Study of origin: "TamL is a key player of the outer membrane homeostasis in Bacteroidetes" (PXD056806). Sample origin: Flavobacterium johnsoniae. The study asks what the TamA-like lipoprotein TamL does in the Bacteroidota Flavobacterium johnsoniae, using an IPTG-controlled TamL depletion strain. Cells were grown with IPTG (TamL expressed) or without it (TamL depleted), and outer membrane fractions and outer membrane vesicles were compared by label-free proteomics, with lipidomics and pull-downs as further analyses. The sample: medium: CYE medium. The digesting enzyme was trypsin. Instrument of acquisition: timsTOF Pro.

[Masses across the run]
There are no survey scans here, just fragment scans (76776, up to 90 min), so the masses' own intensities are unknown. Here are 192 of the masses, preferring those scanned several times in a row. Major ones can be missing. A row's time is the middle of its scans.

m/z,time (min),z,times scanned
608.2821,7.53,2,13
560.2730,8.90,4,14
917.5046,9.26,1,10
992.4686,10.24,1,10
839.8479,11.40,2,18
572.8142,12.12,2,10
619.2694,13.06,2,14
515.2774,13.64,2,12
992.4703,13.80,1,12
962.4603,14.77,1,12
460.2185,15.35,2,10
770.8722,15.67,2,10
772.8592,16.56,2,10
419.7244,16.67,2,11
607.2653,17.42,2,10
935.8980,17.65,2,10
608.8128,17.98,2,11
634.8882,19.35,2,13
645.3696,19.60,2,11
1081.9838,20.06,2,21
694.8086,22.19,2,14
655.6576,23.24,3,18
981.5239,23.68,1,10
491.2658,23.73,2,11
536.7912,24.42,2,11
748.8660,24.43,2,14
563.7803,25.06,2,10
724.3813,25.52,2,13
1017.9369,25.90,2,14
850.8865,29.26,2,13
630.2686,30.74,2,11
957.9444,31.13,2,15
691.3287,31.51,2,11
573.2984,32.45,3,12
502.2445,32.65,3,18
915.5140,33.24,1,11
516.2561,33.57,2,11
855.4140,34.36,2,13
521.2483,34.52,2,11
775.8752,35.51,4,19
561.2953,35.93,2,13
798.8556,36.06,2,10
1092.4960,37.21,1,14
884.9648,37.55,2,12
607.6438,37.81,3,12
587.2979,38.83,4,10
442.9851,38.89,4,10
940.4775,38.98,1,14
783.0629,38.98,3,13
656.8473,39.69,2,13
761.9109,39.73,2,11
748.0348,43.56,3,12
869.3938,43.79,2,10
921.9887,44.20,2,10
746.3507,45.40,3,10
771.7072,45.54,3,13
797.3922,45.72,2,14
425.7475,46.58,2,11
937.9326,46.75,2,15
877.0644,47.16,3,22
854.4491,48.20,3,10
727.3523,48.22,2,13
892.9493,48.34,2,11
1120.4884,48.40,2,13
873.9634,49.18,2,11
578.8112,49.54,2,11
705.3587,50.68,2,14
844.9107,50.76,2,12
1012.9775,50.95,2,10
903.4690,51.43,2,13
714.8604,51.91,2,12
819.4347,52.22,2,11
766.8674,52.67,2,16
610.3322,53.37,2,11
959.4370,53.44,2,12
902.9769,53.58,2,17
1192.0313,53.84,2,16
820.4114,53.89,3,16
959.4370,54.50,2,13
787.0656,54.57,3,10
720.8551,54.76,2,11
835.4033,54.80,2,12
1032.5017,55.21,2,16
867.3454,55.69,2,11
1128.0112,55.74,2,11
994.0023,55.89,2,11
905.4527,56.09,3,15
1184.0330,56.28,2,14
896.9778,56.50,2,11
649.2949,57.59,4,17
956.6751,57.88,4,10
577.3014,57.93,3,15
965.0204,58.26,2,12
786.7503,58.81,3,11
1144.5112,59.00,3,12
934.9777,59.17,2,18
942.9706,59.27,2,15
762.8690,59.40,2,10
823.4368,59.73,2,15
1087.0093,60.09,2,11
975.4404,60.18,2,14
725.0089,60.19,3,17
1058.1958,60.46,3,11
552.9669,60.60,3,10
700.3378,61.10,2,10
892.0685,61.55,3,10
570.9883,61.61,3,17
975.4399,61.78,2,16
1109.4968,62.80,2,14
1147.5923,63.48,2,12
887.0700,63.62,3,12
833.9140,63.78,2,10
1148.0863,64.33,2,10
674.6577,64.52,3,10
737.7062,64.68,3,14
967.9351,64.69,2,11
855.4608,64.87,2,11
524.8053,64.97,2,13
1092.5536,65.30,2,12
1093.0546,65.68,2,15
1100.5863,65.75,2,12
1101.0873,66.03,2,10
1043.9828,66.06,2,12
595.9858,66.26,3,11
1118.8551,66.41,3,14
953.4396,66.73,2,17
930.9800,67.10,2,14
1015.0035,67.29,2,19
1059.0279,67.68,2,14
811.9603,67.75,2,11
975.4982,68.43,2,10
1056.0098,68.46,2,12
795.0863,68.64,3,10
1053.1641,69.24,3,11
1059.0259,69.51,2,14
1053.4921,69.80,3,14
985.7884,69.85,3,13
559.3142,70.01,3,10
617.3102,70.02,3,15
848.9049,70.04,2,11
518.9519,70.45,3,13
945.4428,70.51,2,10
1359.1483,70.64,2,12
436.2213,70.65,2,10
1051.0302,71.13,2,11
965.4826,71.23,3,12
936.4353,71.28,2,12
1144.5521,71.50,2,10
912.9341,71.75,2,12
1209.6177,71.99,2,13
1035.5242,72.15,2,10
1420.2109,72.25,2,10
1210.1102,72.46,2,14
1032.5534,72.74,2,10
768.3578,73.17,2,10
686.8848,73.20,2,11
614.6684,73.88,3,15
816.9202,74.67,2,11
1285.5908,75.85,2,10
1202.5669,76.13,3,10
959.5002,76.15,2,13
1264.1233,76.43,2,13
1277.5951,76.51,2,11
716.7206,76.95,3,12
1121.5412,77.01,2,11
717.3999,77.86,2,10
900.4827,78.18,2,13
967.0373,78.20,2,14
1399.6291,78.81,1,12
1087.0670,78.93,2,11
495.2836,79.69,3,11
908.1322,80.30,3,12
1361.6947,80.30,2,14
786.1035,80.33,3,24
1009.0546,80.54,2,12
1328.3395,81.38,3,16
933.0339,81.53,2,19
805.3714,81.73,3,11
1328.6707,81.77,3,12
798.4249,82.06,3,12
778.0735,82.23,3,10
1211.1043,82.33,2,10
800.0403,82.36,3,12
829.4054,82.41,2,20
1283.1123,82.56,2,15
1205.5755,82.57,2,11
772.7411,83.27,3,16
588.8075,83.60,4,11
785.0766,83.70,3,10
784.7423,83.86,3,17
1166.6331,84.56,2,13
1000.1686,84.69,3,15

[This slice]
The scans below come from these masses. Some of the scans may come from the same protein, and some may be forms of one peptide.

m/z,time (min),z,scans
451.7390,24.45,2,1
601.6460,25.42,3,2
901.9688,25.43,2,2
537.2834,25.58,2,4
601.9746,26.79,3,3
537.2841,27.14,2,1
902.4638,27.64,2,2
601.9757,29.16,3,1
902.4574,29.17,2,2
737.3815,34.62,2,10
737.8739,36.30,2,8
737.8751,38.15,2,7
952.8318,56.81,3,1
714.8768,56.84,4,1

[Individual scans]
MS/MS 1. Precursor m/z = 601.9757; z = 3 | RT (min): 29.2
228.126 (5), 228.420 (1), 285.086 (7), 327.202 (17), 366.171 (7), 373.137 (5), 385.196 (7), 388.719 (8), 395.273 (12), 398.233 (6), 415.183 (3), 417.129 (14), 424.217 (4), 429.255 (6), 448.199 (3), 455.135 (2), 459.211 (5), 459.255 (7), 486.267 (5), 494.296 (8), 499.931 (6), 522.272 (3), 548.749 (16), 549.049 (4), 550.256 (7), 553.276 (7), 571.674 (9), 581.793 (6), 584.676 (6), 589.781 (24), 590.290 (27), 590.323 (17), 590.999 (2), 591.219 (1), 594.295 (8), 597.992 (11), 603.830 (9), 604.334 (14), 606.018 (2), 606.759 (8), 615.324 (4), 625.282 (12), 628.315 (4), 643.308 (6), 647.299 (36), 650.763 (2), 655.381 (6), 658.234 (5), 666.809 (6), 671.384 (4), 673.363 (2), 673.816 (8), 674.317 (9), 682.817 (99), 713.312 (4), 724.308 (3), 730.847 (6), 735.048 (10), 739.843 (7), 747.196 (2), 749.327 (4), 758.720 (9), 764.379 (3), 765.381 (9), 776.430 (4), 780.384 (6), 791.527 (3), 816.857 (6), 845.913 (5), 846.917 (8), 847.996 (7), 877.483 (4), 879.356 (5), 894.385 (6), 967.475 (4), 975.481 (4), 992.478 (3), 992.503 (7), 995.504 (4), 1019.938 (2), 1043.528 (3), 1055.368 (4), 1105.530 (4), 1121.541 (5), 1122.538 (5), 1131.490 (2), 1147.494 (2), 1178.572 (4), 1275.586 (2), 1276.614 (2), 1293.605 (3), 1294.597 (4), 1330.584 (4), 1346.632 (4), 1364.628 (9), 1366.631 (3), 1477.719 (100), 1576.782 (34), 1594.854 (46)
Proposed sequence: LNVIAN(+0.98)GEDTSVNKNSK (0.99)
Fragment annotation: 590.323 (y5); 776.430 (y7); 388.719 (y7++); 877.483 (y8); 992.503 (y9); 1121.541 (y10); 1178.572 (y11); 589.781 (y11++); 1293.605 (y12); 647.299 (y12++); 1364.628 (y13); 682.817 (y13++); 1477.719 (y14); 1576.782 (y15); 845.913 (y16++); 327.202 (b3); 459.255 (y4-NH3); 671.384 (y6-H2O); 975.481 (y9-NH3); 1275.586 (y12-H2O); 1346.632 (y13-H2O); 673.816 (y13-H2O++); 674.317 (y13-NH3++); 730.847 (y14-NH3++); 780.384 (y15-NH3++); 494.296 (b5-NH3); 373.137 (int(AN(+0.98)GE)); 1122.538 (y10 13C)

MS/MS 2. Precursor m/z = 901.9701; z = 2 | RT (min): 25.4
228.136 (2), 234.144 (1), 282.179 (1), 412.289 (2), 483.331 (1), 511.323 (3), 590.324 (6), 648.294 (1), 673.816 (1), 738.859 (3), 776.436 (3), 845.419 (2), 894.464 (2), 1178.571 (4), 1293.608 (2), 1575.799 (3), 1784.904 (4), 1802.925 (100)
Against scan 1, the neutral mass is about 0.98 Da lighter. Recurring here: scan 1's y5, y7 and y11. Shifted by that mass, divided by the ion's charge: that scan's y15 to 1575.799, y16++ to 845.419.
Proposed sequence: LNVIANGEDTSVNKNSK (0.99)
Fragment annotation: 234.144 (y2); 590.324 (y5); 776.436 (y7); 1178.571 (y11); 738.859 (y14++); 1575.799 (y15); 845.419 (y16++); 228.136 (b2); 511.323 (b5); 673.816 (y13-NH3++); 483.331 (a5); 1802.925 (prec)

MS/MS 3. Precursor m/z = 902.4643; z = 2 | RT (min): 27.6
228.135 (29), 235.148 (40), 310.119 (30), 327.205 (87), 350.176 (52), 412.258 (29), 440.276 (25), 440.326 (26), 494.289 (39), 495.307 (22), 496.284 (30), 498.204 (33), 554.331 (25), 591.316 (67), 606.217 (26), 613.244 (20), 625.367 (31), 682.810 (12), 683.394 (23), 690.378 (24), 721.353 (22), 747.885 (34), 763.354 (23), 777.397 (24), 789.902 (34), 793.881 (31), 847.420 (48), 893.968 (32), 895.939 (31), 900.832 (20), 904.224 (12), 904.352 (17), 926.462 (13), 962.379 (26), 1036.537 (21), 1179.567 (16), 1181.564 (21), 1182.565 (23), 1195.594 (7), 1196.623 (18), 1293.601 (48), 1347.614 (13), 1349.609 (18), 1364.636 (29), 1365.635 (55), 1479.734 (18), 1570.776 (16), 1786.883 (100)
Same neutral mass as scan 1, in a different charge state, but 2 min earlier. A modification may sit on another residue here, which would move the fragments between the two sites. Shared peaks include scan 1's b3, y12, y13 and y13++.
Proposed sequence: LNVIANGEDTSVNKN(+0.98)SK (0.55); alternatively LNVIANGEDTSVN(+0.98)KNSK (0.30)
The doubt is over which residue is modified.
Fragment annotation (first sequence): 591.316 (y5); 690.378 (y6); 1179.567 (y11); 1293.601 (y12); 1364.636 (y13); 682.810 (y13++); 228.135 (b2); 327.205 (b3); 625.367 (b6); 926.462 (b9); 1570.776 (b15); 1347.614 (y13-NH3); 494.289 (b5-NH3); 1195.594 (b12-H2O)

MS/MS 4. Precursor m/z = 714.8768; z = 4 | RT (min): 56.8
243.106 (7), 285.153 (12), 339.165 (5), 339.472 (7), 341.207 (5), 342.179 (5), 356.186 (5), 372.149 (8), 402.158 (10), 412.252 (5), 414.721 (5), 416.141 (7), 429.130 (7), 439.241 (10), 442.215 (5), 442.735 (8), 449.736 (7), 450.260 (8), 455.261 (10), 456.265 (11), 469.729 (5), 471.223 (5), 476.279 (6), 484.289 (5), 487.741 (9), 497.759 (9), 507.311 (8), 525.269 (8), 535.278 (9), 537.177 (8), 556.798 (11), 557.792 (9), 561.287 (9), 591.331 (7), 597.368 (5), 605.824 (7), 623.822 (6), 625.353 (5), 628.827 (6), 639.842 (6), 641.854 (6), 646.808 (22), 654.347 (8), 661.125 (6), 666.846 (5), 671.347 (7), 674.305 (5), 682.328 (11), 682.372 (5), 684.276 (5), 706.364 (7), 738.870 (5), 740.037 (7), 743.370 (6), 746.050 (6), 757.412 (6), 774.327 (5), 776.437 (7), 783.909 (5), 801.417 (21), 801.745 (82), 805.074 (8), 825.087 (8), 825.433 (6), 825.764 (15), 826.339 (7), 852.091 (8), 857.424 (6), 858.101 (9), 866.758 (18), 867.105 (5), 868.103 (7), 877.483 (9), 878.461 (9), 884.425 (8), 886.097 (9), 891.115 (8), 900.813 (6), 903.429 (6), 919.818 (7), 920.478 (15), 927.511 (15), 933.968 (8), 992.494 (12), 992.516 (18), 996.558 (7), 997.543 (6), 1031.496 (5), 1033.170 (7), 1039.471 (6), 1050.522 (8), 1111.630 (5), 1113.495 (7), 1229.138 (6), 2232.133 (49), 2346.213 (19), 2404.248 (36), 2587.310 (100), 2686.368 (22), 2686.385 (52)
Against scan 2, this peptide measures about 1053.55 Da heavier. Shared peaks include that scan's y7 and y14++. Moved by the same mass: that scan's y11 to 2232.133 (y21 here).
Proposed sequence: VAVNAGIDASRLNVIANGEDTSVNKNSK (0.99)
Fragment annotation: 476.279 (y4); 776.437 (y7); 877.483 (y8); 439.241 (y8++); 992.494 (y9); 646.808 (y12++); 682.328 (y13++); 738.870 (y14++); 706.364 (y20+++); 2232.133 (y21); 801.417 (y23+++); 825.087 (y24+++); 2587.310 (y25); 2686.368 (y26); 919.818 (y27+++); 455.261 (b5); 487.741 (y9-H2O++); 1050.522 (y20-NH3++); 682.372 (b14-NH3++); 342.179 (int(VNAG)); 372.149 (int(ANGE)); 416.141 (int(NGED))

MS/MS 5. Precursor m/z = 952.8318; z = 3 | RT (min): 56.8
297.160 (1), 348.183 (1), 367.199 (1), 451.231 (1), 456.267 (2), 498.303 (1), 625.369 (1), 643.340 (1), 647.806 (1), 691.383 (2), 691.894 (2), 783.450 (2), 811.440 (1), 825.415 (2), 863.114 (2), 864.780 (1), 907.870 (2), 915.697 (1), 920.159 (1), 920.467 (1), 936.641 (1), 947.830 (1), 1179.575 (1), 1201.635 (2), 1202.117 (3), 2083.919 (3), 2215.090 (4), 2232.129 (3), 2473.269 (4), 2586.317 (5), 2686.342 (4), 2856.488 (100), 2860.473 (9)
Proposed sequence: VAVNAGIDASRLNVIANGEDTSVNKNSK (0.60)
Fragment annotation: 348.183 (y3); 2232.129 (y21); 1201.635 (y23++); 2473.269 (y24); 863.114 (y25+++); 2686.342 (y26); 625.369 (b7); 811.440 (b9); 2215.090 (y21-NH3); 367.199 (b4-NH3); 2856.488 (prec)

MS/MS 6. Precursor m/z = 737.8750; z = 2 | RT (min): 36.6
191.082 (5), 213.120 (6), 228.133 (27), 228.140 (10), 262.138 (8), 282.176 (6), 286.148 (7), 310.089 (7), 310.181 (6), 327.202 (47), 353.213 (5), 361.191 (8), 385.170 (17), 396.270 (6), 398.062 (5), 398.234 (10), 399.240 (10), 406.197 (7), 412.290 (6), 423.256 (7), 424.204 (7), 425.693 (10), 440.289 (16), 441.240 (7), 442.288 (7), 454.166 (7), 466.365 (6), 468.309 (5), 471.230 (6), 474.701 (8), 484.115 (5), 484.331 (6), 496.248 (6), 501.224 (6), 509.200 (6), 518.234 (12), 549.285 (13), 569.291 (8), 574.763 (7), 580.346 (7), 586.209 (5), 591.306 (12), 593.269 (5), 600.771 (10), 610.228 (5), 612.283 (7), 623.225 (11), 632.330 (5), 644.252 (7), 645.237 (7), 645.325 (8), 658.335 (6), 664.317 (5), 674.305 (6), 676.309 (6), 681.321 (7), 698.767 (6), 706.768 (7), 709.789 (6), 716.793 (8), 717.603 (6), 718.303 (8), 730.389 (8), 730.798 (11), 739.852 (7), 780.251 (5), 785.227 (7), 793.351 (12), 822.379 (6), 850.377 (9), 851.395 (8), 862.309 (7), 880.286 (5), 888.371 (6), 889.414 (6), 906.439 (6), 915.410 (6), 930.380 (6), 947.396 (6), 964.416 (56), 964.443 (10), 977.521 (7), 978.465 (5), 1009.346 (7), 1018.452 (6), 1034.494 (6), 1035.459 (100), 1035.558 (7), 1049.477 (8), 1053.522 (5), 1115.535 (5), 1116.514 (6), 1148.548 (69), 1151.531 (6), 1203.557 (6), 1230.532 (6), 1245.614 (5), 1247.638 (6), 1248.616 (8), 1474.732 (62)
Against scan 1, the neutral mass is about 329.17 Da lighter. Shared peaks include that scan's b3. Moved by the same mass, divided by the ion's charge: scan 1's y12 to 964.416 (y9 here), y13 to 1035.459 (y10 here), y13++ to 518.234 (y10++ here), y14 to 1148.548 (y11 here), y16++ to 681.321 (y13++ here).
Proposed sequence: LNVIANGEDTSVN(+0.98)K (0.99)
Fragment annotation: 262.138 (y2); 549.285 (y5); 664.317 (y6); 793.351 (y7); 850.377 (y8); 425.693 (y8++); 964.416 (y9); 1035.459 (y10); 518.234 (y10++); 1148.548 (y11); 681.321 (y13++); 228.133 (b2); 327.202 (b3); 440.289 (b4); 947.396 (y9-NH3); 310.181 (b3-NH3); 423.256 (b4-NH3); 412.290 (a4); 1474.732 (prec)

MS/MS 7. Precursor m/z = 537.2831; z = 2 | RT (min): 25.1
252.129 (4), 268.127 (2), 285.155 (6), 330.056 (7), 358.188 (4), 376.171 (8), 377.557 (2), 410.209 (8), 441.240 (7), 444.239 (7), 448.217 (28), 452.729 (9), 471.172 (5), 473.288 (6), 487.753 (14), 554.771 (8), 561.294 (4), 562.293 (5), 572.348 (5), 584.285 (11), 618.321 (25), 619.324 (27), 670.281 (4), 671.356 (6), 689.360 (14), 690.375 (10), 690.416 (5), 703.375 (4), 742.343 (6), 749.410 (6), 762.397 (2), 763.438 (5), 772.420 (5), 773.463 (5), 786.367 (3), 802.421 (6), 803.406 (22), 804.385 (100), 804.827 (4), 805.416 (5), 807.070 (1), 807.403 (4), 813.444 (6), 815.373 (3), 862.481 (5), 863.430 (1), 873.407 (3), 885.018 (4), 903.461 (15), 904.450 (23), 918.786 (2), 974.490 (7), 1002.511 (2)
Proposed sequence: VAVN(+0.98)AGIDASR (0.98)
Fragment annotation: 448.217 (y4); 561.294 (y5); 618.321 (y6); 689.360 (y7); 804.385 (y8); 903.461 (y9); 974.490 (y10); 487.753 (y10++); 671.356 (y7-H2O); 786.367 (y8-H2O)

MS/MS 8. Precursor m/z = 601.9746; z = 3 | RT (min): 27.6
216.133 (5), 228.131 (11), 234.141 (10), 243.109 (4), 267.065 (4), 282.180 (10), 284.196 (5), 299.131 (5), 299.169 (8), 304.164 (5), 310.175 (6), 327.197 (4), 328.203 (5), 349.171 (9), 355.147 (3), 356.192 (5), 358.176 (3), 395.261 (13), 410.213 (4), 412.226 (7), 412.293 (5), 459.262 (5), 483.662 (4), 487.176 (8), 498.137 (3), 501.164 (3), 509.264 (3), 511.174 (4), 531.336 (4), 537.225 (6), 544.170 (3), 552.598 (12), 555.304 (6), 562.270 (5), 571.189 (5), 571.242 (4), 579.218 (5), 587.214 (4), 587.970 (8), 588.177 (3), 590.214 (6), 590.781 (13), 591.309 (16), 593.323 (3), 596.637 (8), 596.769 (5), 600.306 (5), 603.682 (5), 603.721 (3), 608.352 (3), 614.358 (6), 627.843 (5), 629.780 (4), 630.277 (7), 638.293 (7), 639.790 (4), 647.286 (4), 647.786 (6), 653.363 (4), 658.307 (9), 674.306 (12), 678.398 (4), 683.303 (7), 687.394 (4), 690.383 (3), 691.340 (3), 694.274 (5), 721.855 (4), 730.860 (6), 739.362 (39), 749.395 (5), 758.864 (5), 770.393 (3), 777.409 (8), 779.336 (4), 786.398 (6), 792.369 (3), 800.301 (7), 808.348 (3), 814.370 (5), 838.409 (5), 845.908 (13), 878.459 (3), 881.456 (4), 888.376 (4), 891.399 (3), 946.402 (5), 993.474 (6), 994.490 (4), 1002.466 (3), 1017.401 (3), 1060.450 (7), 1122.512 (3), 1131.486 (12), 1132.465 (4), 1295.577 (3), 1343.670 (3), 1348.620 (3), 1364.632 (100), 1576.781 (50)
The same precursor as scan 1, but 2 min earlier. A modification may sit on another residue here, which would move the fragments between the two sites. Recurring here: that scan's b3, y13, y15 and y16++.
Proposed sequence: LNVIANGEDTSVNKN(+0.98)SK (0.95); alternatively LNVIANGEDTSVN(+0.98)KNSK (0.05)
The doubt is over which residue is modified.
Fragment annotation (first sequence): 234.141 (y2); 349.171 (y3); 591.309 (y5); 690.383 (y6); 777.409 (y7); 878.459 (y8); 993.474 (y9); 1122.512 (y10); 1364.632 (y13); 739.362 (y14++); 1576.781 (y15); 845.908 (y16++); 228.131 (b2); 327.197 (b3); 216.133 (y2-H2O); 459.262 (y4-H2O); 638.293 (y12-H2O++); 674.306 (y13-NH3++); 730.860 (y14-NH3++); 310.175 (b3-NH3); 608.352 (b6-NH3); 243.109 (int(ANG)); 284.196 (int(VIA)); 299.169 (int(IAN)); 356.192 (int(IANG))

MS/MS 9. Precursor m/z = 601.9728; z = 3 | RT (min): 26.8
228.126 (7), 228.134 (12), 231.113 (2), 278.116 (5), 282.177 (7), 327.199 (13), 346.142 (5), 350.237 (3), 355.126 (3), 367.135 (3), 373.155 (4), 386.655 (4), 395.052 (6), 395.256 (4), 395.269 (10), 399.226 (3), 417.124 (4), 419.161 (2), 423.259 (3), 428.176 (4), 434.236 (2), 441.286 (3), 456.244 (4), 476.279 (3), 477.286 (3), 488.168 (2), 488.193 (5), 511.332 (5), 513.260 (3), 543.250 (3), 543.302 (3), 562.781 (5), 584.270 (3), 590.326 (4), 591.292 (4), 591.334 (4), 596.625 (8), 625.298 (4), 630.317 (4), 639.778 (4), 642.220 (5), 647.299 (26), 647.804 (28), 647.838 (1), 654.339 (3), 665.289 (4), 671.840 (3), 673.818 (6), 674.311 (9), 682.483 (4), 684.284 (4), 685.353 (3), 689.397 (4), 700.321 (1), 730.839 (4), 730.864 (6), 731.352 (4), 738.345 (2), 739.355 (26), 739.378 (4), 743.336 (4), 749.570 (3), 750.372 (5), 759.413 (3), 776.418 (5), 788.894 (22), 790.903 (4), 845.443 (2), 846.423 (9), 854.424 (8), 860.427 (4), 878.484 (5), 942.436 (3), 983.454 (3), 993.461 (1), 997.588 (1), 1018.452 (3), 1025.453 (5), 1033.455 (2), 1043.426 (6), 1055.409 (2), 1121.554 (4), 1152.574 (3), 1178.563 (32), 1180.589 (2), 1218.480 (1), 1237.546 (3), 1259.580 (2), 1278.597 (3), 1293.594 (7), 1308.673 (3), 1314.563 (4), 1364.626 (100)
Same precursor as scan 8. A modification may sit on another residue here, which would move the fragments between the two sites. The peaks in common include that scan's b2, b3, y13 and y14++.
Proposed sequence: LNVIAN(+0.98)GEDTSVNKNSK (0.99)
Fragment annotation: 476.279 (y4); 590.326 (y5); 689.397 (y6); 776.418 (y7); 1121.554 (y10); 1178.563 (y11); 1293.594 (y12); 647.299 (y12++); 1364.626 (y13); 739.355 (y14++); 788.894 (y15++); 228.134 (b2); 327.199 (b3); 511.332 (b5); 759.413 (y7-NH3); 673.818 (y13-H2O++); 674.311 (y13-NH3++); 730.839 (y14-NH3++); 423.259 (b4-NH3); 399.226 (int(VIAN(+0.98))); 417.124 (int(N(+0.98)GED)); 647.804 (y12++ 13C)

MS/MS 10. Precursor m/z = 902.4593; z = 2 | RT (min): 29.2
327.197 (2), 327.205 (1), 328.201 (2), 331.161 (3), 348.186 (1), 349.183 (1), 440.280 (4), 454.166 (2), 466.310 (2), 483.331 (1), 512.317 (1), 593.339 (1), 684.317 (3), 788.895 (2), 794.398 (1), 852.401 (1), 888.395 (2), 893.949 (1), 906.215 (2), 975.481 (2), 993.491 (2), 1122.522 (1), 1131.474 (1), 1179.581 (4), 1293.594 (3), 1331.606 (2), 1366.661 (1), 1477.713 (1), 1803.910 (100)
The same neutral mass as scan 1, at another charge and at about the same time. A modification may sit on another residue here, which would move the fragments between the two sites. Shared peaks include that scan's b3, y12 and y14.
Proposed sequence: LNVIANGEDTSVN(+0.98)KNSK (0.75); alternatively LNVIANGEDTSVNKN(+0.98)SK (0.05)
The doubt is over which residue is modified.
Fragment annotation (first sequence): 348.186 (y3); 993.491 (y9); 1122.522 (y10); 1293.594 (y12); 1477.713 (y14); 788.895 (y15++); 327.205 (b3); 440.280 (b4); 331.161 (y3-NH3); 975.481 (y9-H2O); 794.398 (b8-NH3); 893.949 (prec-NH3++); 1803.910 (prec)

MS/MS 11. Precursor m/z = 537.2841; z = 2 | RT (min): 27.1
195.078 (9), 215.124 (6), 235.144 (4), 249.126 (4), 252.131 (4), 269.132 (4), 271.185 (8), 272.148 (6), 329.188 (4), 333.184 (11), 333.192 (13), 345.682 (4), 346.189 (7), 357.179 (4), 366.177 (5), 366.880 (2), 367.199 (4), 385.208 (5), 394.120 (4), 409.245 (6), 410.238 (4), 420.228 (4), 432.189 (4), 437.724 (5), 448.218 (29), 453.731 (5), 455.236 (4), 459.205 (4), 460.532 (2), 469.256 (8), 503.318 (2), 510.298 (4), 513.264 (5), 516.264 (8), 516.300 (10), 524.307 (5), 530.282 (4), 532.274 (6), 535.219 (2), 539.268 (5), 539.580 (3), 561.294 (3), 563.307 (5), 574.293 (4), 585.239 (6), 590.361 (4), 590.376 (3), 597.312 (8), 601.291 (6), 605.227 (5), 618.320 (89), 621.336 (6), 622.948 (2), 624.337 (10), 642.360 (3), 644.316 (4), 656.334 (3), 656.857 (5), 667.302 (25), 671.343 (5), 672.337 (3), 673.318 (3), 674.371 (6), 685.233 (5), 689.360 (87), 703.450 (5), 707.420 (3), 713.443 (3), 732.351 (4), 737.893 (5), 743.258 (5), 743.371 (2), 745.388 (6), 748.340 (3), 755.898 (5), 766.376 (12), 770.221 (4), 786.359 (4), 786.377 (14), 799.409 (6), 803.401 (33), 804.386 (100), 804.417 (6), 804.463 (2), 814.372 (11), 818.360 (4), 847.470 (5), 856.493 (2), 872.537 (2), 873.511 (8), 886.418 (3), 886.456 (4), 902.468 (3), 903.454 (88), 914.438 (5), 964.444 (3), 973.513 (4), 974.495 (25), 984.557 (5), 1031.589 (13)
Same precursor as scan 7, but 2 min later. The peaks in common include that scan's y4, y5, y6, y7, y8, y9 and y10.
Proposed sequence: VAVN(+0.98)AGIDASR (0.98)
Fragment annotation: 333.192 (y3); 448.218 (y4); 561.294 (y5); 618.320 (y6); 689.360 (y7); 804.386 (y8); 903.454 (y9); 974.495 (y10); 385.208 (b4); 513.264 (b6); 272.148 (y5-H2O++); 601.291 (y6-NH3); 671.343 (y7-H2O); 672.337 (y7-NH3); 786.377 (y8-H2O); 886.418 (y9-NH3); 367.199 (b4-H2O); 357.179 (int(AVN(+0.98)A))

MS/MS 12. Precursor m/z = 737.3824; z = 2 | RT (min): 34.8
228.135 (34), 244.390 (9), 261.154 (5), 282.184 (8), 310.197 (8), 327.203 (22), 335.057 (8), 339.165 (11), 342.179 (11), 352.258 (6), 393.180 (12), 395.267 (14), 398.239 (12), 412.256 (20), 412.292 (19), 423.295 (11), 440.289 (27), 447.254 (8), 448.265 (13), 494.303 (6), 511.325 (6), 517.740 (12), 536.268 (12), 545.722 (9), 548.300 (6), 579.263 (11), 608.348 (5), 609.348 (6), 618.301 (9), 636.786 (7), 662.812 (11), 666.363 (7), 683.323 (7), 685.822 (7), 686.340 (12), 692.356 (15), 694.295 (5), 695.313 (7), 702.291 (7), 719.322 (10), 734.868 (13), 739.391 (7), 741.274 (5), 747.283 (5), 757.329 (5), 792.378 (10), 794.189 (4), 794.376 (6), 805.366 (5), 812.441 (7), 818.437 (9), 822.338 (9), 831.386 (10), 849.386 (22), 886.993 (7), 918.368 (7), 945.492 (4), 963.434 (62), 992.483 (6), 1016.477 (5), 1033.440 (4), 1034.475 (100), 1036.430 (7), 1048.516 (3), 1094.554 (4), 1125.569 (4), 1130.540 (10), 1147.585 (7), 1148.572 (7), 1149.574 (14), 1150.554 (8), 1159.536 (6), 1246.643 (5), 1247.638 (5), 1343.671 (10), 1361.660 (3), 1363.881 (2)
Against scan 6, the neutral mass is about 0.99 Da lighter. Recurring here: that scan's b2, b3 and b4. Moved by the same mass: scan 6's y2 to 261.154, y5 to 548.300, y7 to 792.378, y8 to 849.386, y9 to 963.434.
Proposed sequence: LNVIANGEDTSVNK (0.99)
Fragment annotation: 261.154 (y2); 447.254 (y4); 548.300 (y5); 792.378 (y7); 849.386 (y8); 963.434 (y9); 1034.475 (y10); 517.740 (y10++); 1246.643 (y12); 228.135 (b2); 327.203 (b3); 440.289 (b4); 511.325 (b5); 831.386 (y8-H2O); 1016.477 (y10-H2O); 1130.540 (y11-NH3); 494.303 (b5-NH3); 608.348 (b6-NH3); 412.292 (a4); 398.239 (int(NVIA)); 1247.638 (y12 13C)

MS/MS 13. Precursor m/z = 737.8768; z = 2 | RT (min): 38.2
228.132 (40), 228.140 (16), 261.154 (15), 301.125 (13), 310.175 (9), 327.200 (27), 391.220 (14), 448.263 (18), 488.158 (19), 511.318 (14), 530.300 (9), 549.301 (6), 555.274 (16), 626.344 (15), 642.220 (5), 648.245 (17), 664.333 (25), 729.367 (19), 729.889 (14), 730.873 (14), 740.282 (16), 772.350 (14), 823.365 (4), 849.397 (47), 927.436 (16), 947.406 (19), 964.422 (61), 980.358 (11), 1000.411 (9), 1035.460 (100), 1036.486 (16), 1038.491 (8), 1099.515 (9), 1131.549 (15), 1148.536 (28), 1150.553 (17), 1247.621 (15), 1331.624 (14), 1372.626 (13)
The same precursor as scan 6, but 2 min later. A modification may sit on another residue here, which would move the fragments between the two sites. The peaks in common include scan 6's b2, b3, y9, y10 and y11.
Proposed sequence: LNVIAN(+0.98)GEDTSVNK (0.99)
Fragment annotation: 261.154 (y2); 849.397 (y8); 964.422 (y9); 1035.460 (y10); 1148.536 (y11); 1247.621 (y12); 228.132 (b2); 327.200 (b3); 511.318 (b5); 626.344 (b6); 927.436 (b9); 530.300 (y5-H2O); 947.406 (y9-NH3); 310.175 (b3-NH3); 729.367 (prec-NH3++)

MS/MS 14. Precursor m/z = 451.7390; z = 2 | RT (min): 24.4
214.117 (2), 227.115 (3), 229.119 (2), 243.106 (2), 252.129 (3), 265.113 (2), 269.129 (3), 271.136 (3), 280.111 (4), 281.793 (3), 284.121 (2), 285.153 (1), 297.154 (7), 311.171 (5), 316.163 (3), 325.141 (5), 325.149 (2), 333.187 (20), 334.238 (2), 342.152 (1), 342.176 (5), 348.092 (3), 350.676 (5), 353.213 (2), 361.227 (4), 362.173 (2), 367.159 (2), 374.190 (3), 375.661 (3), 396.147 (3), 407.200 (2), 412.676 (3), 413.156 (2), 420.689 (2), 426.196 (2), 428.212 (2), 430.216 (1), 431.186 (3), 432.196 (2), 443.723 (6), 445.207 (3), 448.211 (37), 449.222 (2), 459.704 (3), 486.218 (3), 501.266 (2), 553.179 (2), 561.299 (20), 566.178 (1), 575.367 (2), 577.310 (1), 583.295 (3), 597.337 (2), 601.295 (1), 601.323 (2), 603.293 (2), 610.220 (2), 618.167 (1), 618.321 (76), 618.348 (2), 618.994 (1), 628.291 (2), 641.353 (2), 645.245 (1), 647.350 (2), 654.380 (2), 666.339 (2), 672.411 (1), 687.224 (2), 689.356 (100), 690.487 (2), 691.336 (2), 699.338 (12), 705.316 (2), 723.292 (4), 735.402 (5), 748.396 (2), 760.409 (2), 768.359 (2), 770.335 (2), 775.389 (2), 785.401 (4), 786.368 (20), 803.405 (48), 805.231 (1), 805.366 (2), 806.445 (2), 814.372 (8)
Against scan 7, the neutral mass is about 171.09 Da lighter. The peaks in common include that scan's y4, y5, y6 and y7. Shifted by that mass: that scan's y10 to 803.405 (y8 here).
Proposed sequence: VNAGIDASR (0.99)
Fragment annotation: 333.187 (y3); 448.211 (y4); 561.299 (y5); 618.321 (y6); 689.356 (y7); 803.405 (y8); 214.117 (b2); 285.153 (b3); 342.176 (b4); 316.163 (y3-NH3); 431.186 (y4-NH3); 601.295 (y6-NH3); 785.401 (y8-H2O); 786.368 (y8-NH3); 325.149 (b4-NH3); 229.119 (int(ID)); 243.106 (int(NAG))

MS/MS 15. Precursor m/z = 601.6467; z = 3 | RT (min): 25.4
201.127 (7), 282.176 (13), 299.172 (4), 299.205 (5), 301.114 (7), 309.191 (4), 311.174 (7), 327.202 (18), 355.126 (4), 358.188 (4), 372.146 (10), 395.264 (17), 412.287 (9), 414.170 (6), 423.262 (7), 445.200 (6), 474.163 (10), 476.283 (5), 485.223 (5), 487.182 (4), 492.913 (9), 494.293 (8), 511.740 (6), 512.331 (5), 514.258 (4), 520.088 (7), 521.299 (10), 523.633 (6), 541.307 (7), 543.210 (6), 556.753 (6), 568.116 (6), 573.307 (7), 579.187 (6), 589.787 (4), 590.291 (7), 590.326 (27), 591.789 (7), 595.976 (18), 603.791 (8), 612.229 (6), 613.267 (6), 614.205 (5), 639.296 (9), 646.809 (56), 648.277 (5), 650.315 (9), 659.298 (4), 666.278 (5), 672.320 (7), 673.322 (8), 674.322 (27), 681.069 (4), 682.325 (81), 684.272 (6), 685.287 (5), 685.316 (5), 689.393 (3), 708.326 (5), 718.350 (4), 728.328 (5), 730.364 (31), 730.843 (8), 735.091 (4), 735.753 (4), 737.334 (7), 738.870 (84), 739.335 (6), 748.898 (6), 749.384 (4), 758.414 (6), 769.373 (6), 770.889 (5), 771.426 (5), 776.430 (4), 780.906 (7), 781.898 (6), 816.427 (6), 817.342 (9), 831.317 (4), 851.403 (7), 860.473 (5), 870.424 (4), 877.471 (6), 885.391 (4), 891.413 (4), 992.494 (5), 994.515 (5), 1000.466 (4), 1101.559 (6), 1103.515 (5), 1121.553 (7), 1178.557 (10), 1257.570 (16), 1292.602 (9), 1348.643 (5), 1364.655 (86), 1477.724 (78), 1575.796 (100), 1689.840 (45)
Same neutral mass as scan 2, at another charge and at about the same time. Shared peaks include scan 2's y5, y7, y11, y14++ and y15.
Proposed sequence: LNVIANGEDTSVNKNSK (0.99)
Fragment annotation: 476.283 (y4); 590.326 (y5); 689.393 (y6); 776.430 (y7); 877.471 (y8); 992.494 (y9); 1121.553 (y10); 1178.557 (y11); 589.787 (y11++); 1292.602 (y12); 646.809 (y12++); 682.325 (y13++); 738.870 (y14++); 492.913 (y14+++); 1575.796 (y15); 1689.840 (y16); 327.202 (b3); 573.307 (y5-NH3); 758.414 (y7-H2O); 1103.515 (y10-H2O); 673.322 (y13-H2O++); 730.364 (y14-NH3++); 309.191 (b3-H2O); 423.262 (b4-NH3); 494.293 (b5-NH3); 299.205 (a3); 595.976 (prec-NH3+++); 299.172 (int(IAN)); 301.114 (int(NGE))

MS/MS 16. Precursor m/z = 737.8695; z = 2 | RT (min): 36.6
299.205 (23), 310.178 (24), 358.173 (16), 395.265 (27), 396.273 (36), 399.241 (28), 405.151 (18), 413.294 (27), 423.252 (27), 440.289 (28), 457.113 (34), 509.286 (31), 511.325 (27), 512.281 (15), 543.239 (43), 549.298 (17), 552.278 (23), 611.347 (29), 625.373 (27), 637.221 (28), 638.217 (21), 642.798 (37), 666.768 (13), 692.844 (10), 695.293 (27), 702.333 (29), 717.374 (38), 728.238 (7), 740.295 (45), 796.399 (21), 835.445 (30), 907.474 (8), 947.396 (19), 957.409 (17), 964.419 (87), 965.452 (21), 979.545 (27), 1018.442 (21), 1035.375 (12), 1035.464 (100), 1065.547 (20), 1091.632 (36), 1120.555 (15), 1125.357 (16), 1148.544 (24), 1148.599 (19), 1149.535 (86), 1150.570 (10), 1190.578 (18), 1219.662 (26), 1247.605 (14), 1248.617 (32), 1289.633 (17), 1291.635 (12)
Same precursor as scan 6 and at about the same time. Shared peaks include scan 6's b4, y5, y9, y10 and y11.
Proposed sequence: LNVIANGEDTSVN(+0.98)K (0.75)
Fragment annotation: 549.298 (y5); 964.419 (y9); 1035.464 (y10); 1148.544 (y11); 1247.605 (y12); 440.289 (b4); 511.325 (b5); 625.373 (b6); 947.396 (y9-NH3); 1018.442 (y10-NH3); 310.178 (b3-NH3); 423.252 (b4-NH3); 299.205 (a3)

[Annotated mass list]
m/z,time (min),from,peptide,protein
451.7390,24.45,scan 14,VNAGIDASR,"OmpA-OmpF porin, OOP family (A0A1M6V170)"
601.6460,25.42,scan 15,LNVIANGEDTSVNKNSK,"OmpA-OmpF porin, OOP family (A0A1M6V170)"
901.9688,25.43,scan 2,LNVIANGEDTSVNKNSK,"OmpA-OmpF porin, OOP family (A0A1M6V170)"
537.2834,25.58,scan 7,VAVN(+0.98)AGIDASR,"OmpA-OmpF porin, OOP family (A0A1M6V170)"
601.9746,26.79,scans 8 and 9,LNVIAN(+0.98)GEDTSVNKNSK,"OmpA-OmpF porin, OOP family (A0A1M6V170)"
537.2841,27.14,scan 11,VAVN(+0.98)AGIDASR,"OmpA-OmpF porin, OOP family (A0A1M6V170)"
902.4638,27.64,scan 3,LNVIANGEDTSVNKN(+0.98)SK (site uncertain),"OmpA-OmpF porin, OOP family (A0A1M6V170)"
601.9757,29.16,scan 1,LNVIAN(+0.98)GEDTSVNKNSK,"OmpA-OmpF porin, OOP family (A0A1M6V170)"
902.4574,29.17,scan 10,LNVIANGEDTSVN(+0.98)KNSK (uncertain),"OmpA-OmpF porin, OOP family (A0A1M6V170), if the peptide is right"
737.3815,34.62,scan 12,LNVIANGEDTSVNK,"OmpA-OmpF porin, OOP family (A0A1M6V170)"
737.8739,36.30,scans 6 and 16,LNVIANGEDTSVN(+0.98)K,"OmpA-OmpF porin, OOP family (A0A1M6V170)"
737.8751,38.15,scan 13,LNVIAN(+0.98)GEDTSVNK,"OmpA-OmpF porin, OOP family (A0A1M6V170)"
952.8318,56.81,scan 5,VAVNAGIDASRLNVIANGEDTSVNKNSK (uncertain),"OmpA-OmpF porin, OOP family (A0A1M6V170), if the peptide is right"
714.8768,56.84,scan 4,VAVNAGIDASRLNVIANGEDTSVNKNSK,"OmpA-OmpF porin, OOP family (A0A1M6V170)"

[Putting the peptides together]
- Scans 1, 2, 3, 4, 6, 7, 8, 9, 11, 12, 13, 14 and 15: 5 peptides of OmpA-OmpF porin, OOP family (SAMN05444388_104169, A0A1M6V170). These scans cover residues 379-406 of its 420 residues. Scans 5, 10 and 16 may belong here too.